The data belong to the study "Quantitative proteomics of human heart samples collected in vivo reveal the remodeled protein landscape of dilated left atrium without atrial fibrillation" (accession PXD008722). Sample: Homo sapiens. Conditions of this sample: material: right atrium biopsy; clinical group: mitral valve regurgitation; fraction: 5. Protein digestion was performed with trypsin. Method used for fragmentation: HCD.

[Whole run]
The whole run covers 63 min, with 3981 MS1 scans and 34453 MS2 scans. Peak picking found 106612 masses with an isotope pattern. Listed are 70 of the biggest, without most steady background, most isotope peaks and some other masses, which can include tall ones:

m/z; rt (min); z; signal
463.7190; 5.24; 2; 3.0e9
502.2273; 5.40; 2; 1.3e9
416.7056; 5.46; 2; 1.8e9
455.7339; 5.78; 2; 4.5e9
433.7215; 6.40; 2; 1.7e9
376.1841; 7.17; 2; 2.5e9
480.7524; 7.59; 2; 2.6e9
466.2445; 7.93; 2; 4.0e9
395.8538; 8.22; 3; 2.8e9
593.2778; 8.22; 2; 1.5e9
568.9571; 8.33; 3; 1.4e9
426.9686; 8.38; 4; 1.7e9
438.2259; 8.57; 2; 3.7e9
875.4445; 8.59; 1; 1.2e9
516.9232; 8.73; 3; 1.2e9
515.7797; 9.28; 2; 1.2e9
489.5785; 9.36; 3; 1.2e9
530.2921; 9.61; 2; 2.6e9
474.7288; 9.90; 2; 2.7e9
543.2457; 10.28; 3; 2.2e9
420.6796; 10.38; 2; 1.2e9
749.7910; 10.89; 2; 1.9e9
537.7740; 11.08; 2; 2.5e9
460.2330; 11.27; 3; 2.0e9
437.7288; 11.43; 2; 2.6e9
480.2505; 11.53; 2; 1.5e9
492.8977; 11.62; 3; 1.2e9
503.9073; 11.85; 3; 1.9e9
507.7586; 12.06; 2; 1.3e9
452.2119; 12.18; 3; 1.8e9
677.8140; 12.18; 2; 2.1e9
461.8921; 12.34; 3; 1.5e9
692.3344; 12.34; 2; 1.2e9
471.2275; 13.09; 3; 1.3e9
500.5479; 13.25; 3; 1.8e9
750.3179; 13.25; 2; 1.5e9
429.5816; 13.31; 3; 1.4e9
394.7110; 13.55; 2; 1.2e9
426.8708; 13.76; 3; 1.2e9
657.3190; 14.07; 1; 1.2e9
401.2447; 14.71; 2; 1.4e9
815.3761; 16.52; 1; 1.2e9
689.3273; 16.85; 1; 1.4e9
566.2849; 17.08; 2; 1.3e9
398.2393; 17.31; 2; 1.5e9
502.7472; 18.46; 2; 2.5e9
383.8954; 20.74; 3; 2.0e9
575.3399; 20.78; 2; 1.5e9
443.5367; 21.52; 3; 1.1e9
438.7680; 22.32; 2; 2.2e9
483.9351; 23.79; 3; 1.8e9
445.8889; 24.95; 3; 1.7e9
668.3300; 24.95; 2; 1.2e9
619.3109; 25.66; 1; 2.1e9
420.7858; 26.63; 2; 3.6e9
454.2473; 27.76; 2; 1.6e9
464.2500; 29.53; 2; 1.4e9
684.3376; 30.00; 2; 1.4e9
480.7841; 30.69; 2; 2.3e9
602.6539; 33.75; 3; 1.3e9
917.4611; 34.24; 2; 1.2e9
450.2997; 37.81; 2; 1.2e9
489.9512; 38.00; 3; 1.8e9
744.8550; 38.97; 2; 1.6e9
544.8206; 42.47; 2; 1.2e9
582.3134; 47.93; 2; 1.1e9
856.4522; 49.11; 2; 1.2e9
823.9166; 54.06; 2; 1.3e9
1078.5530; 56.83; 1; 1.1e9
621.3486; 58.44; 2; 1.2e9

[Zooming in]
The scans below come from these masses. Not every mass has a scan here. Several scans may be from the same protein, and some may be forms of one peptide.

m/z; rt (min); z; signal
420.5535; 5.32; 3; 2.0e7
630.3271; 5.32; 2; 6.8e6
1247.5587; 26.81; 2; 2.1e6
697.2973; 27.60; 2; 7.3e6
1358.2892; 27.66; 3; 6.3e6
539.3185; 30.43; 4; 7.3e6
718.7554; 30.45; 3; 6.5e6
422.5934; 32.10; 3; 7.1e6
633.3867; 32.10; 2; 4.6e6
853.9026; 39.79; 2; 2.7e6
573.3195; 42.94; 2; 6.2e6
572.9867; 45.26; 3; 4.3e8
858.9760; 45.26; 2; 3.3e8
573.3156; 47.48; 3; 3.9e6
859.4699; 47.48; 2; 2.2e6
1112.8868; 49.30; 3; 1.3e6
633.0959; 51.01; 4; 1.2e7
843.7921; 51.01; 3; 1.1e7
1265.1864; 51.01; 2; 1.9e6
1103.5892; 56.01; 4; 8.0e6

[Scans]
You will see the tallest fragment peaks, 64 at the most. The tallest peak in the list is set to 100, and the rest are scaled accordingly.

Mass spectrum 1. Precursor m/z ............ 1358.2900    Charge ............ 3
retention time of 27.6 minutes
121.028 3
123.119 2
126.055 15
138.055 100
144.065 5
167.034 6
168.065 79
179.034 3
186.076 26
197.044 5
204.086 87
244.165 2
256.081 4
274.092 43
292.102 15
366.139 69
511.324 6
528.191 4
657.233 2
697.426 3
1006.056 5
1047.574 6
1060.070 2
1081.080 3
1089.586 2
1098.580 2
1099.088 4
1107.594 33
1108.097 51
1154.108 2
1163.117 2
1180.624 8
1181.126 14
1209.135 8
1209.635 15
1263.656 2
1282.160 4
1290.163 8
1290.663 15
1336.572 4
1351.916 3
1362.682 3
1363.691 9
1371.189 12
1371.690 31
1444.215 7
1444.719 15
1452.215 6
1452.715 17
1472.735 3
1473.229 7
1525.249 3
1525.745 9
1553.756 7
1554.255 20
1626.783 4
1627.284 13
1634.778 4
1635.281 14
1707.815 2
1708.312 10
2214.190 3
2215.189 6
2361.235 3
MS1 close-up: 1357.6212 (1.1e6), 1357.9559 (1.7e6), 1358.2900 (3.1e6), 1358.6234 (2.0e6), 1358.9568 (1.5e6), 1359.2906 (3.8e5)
Assignments: nothing assigned
Leading candidate: no peptide assigned

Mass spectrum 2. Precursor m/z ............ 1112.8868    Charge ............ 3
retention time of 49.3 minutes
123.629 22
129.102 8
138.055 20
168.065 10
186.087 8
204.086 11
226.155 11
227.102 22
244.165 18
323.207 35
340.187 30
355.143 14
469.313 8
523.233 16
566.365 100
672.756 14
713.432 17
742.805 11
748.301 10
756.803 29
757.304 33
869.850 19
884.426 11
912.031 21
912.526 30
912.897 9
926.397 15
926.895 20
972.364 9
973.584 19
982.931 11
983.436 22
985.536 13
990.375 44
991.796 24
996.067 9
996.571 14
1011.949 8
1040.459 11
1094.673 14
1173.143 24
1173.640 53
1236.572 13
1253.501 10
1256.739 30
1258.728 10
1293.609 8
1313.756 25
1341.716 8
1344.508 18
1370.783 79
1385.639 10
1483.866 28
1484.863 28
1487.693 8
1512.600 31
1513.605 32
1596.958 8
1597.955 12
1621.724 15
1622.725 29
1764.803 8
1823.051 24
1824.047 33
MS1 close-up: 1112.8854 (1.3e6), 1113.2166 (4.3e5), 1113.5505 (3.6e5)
Assignments: nothing assigned
Leading candidate: unknown
Part of the spectrum fits: SC[Carbamidomethyl]DKTHTC[Carbamidomethyl]PPC[Carbamidomethyl]PAPELLGGPSVFLFPPKPK, 3+, precursor 1112.22. Ions: y2 (244.165), y4 (469.313), y5 (566.365), y6 (713.432), y8 (973.584), b8 (990.375), y11 (1256.739), y12 (1313.756), b11 (1344.508), y13 (1370.783), y14 (1483.866), b13 (1512.600), y15 (1596.958), y17 (1823.051)

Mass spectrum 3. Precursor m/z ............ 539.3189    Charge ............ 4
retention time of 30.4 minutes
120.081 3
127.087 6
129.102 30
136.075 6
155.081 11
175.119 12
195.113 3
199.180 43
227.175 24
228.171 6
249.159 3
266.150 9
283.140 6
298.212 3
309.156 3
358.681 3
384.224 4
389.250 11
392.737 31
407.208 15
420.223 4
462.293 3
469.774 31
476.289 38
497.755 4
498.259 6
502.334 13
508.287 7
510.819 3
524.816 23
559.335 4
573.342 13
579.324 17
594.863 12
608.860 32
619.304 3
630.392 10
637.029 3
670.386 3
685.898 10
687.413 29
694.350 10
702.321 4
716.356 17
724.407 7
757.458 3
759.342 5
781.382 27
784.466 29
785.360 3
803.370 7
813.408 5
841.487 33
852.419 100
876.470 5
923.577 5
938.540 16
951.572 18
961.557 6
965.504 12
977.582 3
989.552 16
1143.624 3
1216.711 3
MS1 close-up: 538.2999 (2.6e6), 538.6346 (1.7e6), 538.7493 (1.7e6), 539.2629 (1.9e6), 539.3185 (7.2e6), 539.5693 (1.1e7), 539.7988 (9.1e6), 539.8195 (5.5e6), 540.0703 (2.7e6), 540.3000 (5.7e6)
Assignments: y1 (175.119), y3 (389.250), y4 (502.334), y5 (630.392), y6 (687.413), y7 (784.466), y7++ (392.737), y8 (841.487), y9 (938.540), y9++ (469.774), b2 (228.171), b9 (951.572), b9++ (476.289), b10++ (524.816), b11++ (573.342), b12 (1216.711), b12++ (608.860), b14++ (685.898), y6-NH3 (670.386), y7-NH3++ (384.224), a9 (923.577), internal PG-CO (127.087), internal PG (155.081), internal PP (195.113), internal APP (266.150), internal PGQ (283.140), internal PGPG (309.156), internal PPAPG (420.223)
Leading candidate: VKLQSRPAAPPAPGPGQLTLR
ID confidence: 0.99
Not ruled out: none in contention

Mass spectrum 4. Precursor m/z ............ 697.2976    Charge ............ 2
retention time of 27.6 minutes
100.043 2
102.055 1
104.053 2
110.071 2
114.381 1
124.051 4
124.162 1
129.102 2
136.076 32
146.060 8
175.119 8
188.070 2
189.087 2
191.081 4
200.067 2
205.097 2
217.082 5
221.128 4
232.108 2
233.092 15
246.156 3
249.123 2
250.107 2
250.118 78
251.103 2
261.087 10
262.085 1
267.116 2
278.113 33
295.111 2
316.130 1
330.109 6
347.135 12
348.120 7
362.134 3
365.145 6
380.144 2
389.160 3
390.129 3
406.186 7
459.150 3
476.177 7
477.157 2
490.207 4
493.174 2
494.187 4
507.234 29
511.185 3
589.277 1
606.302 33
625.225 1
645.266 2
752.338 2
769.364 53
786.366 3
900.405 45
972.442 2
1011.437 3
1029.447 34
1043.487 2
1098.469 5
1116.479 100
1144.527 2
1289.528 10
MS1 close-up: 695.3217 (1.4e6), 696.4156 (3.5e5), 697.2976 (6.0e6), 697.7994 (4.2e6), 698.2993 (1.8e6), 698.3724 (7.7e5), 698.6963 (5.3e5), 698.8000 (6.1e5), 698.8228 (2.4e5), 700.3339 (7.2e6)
Assignments: y1 (175.119), y2 (246.156), y3 (406.186), y4 (507.234), y5 (606.302), y6 (769.364), y7 (900.405), y8 (1029.447), y9 (1116.479), b2 (278.113), b3 (365.145), b4 (494.187), b5 (625.225), y3-NH3 (389.160), y4-NH3 (490.207), y5-NH3 (589.277), y6-NH3 (752.338), y8-H2O (1011.437), y9-H2O (1098.469), b2-NH3 (261.087), b3-H2O (347.135), b3-NH3 (348.120), b4-H2O (476.177), b4-NH3 (477.157), a2 (250.118), internal SE-CO (189.087), internal SE (217.082), internal YS-H2O (233.092), internal YS (251.103), internal TC[Carbamidomethyl] (262.085), internal MY-CO (267.116), internal MY (295.111), internal YSE-H2O (362.134), internal YSE (380.144), internal YSEM (511.185), imm E (102.055), imm M (104.053), imm Y (136.076)
Leading candidate: NYSEMYVTC[Carbamidomethyl]AR
ID confidence: 0.99
Not ruled out: none in contention

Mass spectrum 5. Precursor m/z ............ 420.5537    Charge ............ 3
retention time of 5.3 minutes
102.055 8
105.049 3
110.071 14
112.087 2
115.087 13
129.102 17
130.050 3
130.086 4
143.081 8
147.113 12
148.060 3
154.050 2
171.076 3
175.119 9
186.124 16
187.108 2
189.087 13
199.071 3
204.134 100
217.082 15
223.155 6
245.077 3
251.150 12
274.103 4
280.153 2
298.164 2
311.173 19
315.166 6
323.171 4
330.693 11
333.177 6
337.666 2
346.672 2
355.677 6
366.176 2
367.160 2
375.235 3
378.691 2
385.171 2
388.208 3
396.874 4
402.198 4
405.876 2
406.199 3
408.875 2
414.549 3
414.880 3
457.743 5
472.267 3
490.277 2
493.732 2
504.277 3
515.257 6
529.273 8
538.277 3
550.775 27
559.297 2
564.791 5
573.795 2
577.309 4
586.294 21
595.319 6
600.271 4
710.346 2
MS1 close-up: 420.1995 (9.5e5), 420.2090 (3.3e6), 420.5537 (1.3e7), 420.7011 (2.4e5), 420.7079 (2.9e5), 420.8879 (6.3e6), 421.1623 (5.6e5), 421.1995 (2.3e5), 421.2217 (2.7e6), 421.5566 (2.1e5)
Assignments: y1 (175.119), y3 (375.235), y4 (504.277), y5++ (330.693), y6++ (388.208), y10+++ (396.874), b2 (143.081), b6 (600.271), b7++ (378.691), b9++ (493.732), y7-NH3++ (457.743), y8-NH3++ (515.257), y9-NH3++ (550.775), y10-NH3++ (586.294), a2 (115.087), a3 (186.124), prec-H2O+++ (414.549), prec-NH3+++ (414.880), imm E (102.055), imm R-NH3 (112.087)
Leading candidate: AAADRDRETVR
ID confidence: 0.99
Not ruled out: none in contention

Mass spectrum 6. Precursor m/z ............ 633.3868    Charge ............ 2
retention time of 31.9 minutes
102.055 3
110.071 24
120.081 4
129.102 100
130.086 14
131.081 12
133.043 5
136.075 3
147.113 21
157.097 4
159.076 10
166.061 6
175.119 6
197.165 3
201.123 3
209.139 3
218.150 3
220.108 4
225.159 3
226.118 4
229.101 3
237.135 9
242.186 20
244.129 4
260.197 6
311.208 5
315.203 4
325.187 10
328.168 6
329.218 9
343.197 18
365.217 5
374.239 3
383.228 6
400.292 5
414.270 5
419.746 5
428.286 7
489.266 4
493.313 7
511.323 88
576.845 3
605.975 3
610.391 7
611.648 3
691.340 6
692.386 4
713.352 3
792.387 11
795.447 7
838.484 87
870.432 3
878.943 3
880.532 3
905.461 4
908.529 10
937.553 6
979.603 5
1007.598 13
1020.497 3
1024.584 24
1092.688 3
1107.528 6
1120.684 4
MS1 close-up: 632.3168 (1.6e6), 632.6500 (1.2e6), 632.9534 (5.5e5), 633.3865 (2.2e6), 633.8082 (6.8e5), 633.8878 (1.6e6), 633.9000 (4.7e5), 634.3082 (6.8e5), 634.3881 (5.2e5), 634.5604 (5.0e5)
Assignments: y1 (147.113), y2 (260.197), y4 (414.270), y5 (511.323), y6 (610.391), y8 (838.484), y8++ (419.746), y9 (937.553), y10 (1024.584), y11++ (576.845), b2 (242.186), b3 (329.218), b4 (428.286), y1-H2O (129.102), y1-NH3 (130.086), b2-NH3 (225.159), b3-H2O (311.208), a4 (400.292), internal PM (229.101), internal KSV (315.203), internal VPM (328.168), internal PPGI (365.217)
Leading candidate: LKSVPMVPPGIK
ID confidence: 0.99
Not ruled out: none in contention

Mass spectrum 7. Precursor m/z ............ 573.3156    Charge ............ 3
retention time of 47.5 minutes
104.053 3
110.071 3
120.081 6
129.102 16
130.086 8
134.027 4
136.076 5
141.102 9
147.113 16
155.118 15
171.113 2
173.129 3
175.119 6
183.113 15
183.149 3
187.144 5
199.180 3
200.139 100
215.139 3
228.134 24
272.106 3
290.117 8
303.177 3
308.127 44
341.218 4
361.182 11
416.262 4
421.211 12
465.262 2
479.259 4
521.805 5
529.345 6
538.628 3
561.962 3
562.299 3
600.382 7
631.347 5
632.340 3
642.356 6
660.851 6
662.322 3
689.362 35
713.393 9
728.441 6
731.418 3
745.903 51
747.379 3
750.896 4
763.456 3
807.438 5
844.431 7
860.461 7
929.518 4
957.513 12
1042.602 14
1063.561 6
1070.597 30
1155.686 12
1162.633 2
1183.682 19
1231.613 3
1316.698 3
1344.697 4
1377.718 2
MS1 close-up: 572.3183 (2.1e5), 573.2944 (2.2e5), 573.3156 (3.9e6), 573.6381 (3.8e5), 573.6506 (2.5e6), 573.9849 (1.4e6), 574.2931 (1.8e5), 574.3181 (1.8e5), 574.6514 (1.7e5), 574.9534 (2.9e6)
Assignments: nothing assigned
Leading candidate: no peptide assigned

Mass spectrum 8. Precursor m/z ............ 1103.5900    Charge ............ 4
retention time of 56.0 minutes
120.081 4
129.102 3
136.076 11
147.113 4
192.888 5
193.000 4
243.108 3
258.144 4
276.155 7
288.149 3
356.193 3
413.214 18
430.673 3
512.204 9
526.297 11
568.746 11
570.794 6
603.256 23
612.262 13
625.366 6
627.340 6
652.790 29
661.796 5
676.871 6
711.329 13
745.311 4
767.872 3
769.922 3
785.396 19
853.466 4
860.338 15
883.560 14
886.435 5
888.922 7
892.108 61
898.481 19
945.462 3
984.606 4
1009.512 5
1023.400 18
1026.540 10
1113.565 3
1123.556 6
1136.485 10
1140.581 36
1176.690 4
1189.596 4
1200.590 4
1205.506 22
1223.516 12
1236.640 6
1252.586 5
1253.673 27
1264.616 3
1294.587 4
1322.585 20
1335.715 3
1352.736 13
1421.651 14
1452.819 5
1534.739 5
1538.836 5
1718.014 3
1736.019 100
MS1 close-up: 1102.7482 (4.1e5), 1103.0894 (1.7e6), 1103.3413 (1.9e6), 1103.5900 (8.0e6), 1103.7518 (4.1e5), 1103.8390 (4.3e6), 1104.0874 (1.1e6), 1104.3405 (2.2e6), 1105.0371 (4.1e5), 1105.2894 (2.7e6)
Assignments: nothing assigned
Leading candidate: unassigned

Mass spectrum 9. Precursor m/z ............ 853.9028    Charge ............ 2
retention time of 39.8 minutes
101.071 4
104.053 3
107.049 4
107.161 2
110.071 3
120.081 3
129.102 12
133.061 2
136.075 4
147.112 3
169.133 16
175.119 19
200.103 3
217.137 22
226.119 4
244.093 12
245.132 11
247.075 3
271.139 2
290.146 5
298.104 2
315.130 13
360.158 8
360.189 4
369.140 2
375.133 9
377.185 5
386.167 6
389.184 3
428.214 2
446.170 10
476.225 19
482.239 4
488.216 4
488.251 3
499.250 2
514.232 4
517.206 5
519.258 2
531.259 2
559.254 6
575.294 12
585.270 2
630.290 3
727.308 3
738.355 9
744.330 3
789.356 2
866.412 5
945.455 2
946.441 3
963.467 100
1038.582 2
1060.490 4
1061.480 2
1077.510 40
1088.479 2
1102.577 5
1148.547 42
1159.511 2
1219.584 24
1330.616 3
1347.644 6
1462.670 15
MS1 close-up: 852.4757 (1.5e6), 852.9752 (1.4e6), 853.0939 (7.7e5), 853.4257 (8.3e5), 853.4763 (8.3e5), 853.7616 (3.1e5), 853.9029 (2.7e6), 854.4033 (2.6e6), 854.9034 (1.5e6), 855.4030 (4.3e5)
Assignments: y1 (175.119), y2 (290.146), y3 (476.225), y4 (575.294), y5 (738.355), y6 (866.412), y7 (963.467), y7++ (482.239), y8 (1077.510), y9 (1148.547), y10 (1219.584), y11 (1347.644), y12 (1462.670), b2 (245.132), b3 (360.158), b4 (488.216), b5 (559.254), b6 (630.290), b7 (744.330), y7-H2O (945.455), y7-NH3 (946.441), y8-NH3 (1060.490), y11-NH3 (1330.616), b7-NH3 (727.308), a2 (217.137), a5 (531.259), internal QA (200.103), internal PQ (226.119), internal DQ (244.093), internal MD (247.075), internal QAA (271.139), internal DQA (315.130), internal MDQ (375.133), internal DQAA (386.167), internal PQY (389.184), internal MDQA (446.170), internal PQYV (488.251), internal PQYVWD (789.356), imm Q (101.071), imm M (104.053), imm Y (136.075)
Leading candidate: IMDQAANPQYVWDR
ID confidence: 0.99
Not ruled out: none in contention

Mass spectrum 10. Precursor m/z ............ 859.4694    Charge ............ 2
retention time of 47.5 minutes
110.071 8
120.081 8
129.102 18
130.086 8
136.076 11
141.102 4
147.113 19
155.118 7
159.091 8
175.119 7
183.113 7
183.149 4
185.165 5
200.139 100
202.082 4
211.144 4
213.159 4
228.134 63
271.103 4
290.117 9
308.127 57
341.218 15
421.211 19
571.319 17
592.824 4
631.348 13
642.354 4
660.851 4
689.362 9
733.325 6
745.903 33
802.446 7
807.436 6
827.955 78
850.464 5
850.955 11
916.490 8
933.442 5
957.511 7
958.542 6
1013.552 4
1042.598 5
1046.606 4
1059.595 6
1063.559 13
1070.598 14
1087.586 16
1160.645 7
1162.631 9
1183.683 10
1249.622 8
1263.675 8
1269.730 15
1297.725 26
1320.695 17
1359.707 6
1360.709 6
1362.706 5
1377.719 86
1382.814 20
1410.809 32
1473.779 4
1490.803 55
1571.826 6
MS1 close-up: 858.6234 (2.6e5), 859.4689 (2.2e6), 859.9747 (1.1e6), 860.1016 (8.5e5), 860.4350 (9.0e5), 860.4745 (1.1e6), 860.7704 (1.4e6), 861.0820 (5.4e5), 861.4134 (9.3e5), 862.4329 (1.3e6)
Assignments: nothing assigned
Leading candidate: no peptide assigned

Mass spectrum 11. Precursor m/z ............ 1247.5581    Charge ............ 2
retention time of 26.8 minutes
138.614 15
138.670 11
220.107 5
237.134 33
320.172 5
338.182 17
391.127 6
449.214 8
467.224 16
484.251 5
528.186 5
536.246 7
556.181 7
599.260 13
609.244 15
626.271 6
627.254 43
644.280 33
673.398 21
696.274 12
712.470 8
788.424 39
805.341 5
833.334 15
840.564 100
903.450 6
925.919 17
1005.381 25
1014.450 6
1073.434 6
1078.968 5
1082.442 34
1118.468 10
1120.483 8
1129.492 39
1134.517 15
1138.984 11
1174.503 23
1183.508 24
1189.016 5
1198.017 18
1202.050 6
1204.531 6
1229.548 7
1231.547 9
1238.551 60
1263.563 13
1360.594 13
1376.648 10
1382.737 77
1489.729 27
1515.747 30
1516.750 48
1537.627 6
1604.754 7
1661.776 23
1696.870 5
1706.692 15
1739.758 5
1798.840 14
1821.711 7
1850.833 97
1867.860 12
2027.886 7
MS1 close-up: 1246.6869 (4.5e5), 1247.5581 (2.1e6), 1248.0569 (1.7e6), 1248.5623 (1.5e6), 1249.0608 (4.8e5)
Assignments: nothing assigned
Leading candidate: no confident match

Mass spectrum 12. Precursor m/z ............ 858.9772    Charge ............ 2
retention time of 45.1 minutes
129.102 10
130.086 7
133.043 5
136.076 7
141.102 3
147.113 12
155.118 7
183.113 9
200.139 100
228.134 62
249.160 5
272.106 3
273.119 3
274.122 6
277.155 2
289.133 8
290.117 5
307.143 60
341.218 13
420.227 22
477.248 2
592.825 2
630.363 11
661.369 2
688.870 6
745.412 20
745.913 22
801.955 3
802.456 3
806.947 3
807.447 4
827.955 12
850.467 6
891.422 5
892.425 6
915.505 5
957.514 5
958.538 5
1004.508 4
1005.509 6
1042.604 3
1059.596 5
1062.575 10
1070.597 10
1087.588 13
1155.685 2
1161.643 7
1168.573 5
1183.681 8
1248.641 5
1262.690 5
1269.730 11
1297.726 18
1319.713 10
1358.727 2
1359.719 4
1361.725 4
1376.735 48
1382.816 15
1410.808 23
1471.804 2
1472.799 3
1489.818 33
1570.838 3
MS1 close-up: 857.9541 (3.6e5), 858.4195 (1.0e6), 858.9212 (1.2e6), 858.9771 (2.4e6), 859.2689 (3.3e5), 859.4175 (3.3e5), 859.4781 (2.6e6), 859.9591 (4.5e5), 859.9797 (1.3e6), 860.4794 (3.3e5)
Assignments: y1 (147.113), y2 (307.143), y3 (420.227), y5 (630.363), y7 (915.505), y8 (1062.575), y9 (1161.643), y10 (1262.690), y11 (1319.713), y12 (1376.735), y12++ (688.870), y13 (1489.818), y13++ (745.412), y14++ (801.955), b2 (228.134), b3 (341.218), b9 (958.538), b10 (1087.588), b11++ (592.825), b12 (1297.726), b13 (1410.808), b14 (1570.838), y1-H2O (129.102), y1-NH3 (130.086), y2-H2O (289.133), y2-NH3 (290.117), y12-H2O (1358.727), y12-NH3 (1359.719), y13-H2O (1471.804), y13-NH3 (1472.799), a2 (200.139), a10 (1059.596), a12 (1269.730), a13 (1382.816), prec-NH3++ (850.467), internal IC[Carbamidomethyl] (274.122), imm C(cam) (133.043), y13++ isotope (745.913), y14++ isotope (802.456)
Leading candidate: NILGGTVFREPIIC[Carbamidomethyl]K
ID confidence: 0.99
Not ruled out: none in contention

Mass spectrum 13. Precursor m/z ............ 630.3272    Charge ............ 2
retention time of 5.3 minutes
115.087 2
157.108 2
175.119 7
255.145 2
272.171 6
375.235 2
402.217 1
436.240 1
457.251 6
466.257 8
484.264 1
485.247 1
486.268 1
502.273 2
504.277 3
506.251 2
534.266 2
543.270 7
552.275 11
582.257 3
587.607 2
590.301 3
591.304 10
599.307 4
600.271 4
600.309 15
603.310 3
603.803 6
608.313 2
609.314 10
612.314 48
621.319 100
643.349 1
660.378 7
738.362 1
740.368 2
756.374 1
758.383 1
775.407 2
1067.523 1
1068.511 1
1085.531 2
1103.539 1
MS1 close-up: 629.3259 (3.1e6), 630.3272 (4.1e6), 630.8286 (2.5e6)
The same neutral mass as scan 5, in a different charge state and at about the same time. Shared peaks include that scan's b6, y1, y3 and y4.
Assignments: y1 (175.119), y3 (375.235), y4 (504.277), y5 (660.378), y6 (775.407), y7++ (466.257), b5 (485.247), b6 (600.271), b7 (756.374), b10 (1085.531), b10++ (543.270), y1-H2O (157.108), y4-H2O (486.268), y5-NH3 (643.349), y6-NH3 (758.383), y7-H2O++ (457.251), b6-H2O (582.257), b7-H2O (738.362), b10-H2O (1067.523), b10-NH3 (1068.511), b10-H2O++ (534.266), a2 (115.087), prec-H2O++ (621.319)
Leading candidate: AAADRDRETVR
ID confidence: 0.99
Not ruled out: none in contention

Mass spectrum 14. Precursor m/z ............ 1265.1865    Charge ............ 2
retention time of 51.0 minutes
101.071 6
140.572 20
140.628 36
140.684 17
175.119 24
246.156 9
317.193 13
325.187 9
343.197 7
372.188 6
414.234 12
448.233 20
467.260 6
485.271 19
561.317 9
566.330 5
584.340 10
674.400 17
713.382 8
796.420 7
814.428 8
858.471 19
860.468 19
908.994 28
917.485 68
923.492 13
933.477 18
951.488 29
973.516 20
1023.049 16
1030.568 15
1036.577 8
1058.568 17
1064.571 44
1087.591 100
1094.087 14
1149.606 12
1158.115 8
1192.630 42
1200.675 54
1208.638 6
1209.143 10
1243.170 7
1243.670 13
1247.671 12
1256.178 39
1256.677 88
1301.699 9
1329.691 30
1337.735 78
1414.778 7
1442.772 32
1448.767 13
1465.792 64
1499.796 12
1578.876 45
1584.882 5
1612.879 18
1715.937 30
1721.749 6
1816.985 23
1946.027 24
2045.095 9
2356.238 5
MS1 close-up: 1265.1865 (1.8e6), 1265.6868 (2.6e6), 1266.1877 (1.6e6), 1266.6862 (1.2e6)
Assignments: y1 (175.119), y2 (246.156), y3 (317.193), y4 (448.233), y5 (561.317), y6 (674.400), y8 (860.468), y9 (917.485), y10 (1030.568), y11 (1087.591), y12 (1200.675), y13 (1337.735), y14 (1465.792), y15 (1578.876), y16 (1715.937), y16++ (858.471), y17 (1816.985), y17++ (908.994), y18 (1946.027), y18++ (973.516), y19 (2045.095), y19++ (1023.049), y20++ (1058.568), y21++ (1094.087), y22++ (1158.115), y23++ (1208.638), b3 (343.197), b4 (414.234), b5 (485.271), b6 (584.340), b7 (713.382), b8 (814.428), b9 (951.488), b10 (1064.571), b11 (1192.630), b12 (1329.691), b13 (1442.772), b14 (1499.796), b15 (1612.879), y14-NH3 (1448.767), y22-NH3++ (1149.606), b3-H2O (325.187), b5-H2O (467.260), b6-H2O (566.330), b8-H2O (796.420), b9-H2O (933.477), a9 (923.492), a10 (1036.577), a12 (1301.699), a13 (1414.778), a15 (1584.882), prec-H2O++ (1256.178), prec-NH3++ (1256.677), internal TQAA (372.188), imm Q (101.071), y23++ isotope (1209.143)
Leading candidate: LTQAAVETHLQHLGIGGELIMAAR
ID confidence: 0.99
Not ruled out: none in contention

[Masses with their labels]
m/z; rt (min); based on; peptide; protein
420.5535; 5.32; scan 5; AAADRDRETVR; COQ8A
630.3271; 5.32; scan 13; AAADRDRETVR; COQ8A
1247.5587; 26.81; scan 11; no label; -
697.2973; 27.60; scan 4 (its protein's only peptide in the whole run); NYSEMYVTC[Carbamidomethyl]AR; RGN (rests on one peptide)
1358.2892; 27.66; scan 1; no label; -
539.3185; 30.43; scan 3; VKLQSRPAAPPAPGPGQLTLR; VAT1
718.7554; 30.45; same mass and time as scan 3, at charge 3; VKLQSRPAAPPAPGPGQLTLR; VAT1
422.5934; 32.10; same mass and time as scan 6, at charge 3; LKSVPMVPPGIK; LUM
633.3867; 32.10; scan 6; LKSVPMVPPGIK; LUM
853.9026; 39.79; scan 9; IMDQAANPQYVWDR; CLASP1
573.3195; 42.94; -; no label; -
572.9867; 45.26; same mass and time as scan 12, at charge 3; NILGGTVFREPIIC[Carbamidomethyl]K; IDH2
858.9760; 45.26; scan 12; NILGGTVFREPIIC[Carbamidomethyl]K; IDH2
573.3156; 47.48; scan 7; no label; -
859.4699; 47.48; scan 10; no label; -
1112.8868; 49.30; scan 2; no label; -
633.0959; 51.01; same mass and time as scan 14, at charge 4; LTQAAVETHLQHLGIGGELIMAAR; COQ8A
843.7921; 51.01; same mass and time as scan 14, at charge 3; LTQAAVETHLQHLGIGGELIMAAR; COQ8A
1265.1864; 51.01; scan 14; LTQAAVETHLQHLGIGGELIMAAR; COQ8A
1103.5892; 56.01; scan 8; no label; -

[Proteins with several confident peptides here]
- Scans 5, 13 and 14: 2 peptides of Atypical kinase COQ8A, mitochondrial (COQ8A, Q8NI60). These scans cover residues 18-41 and 528-538 of its 647 residues.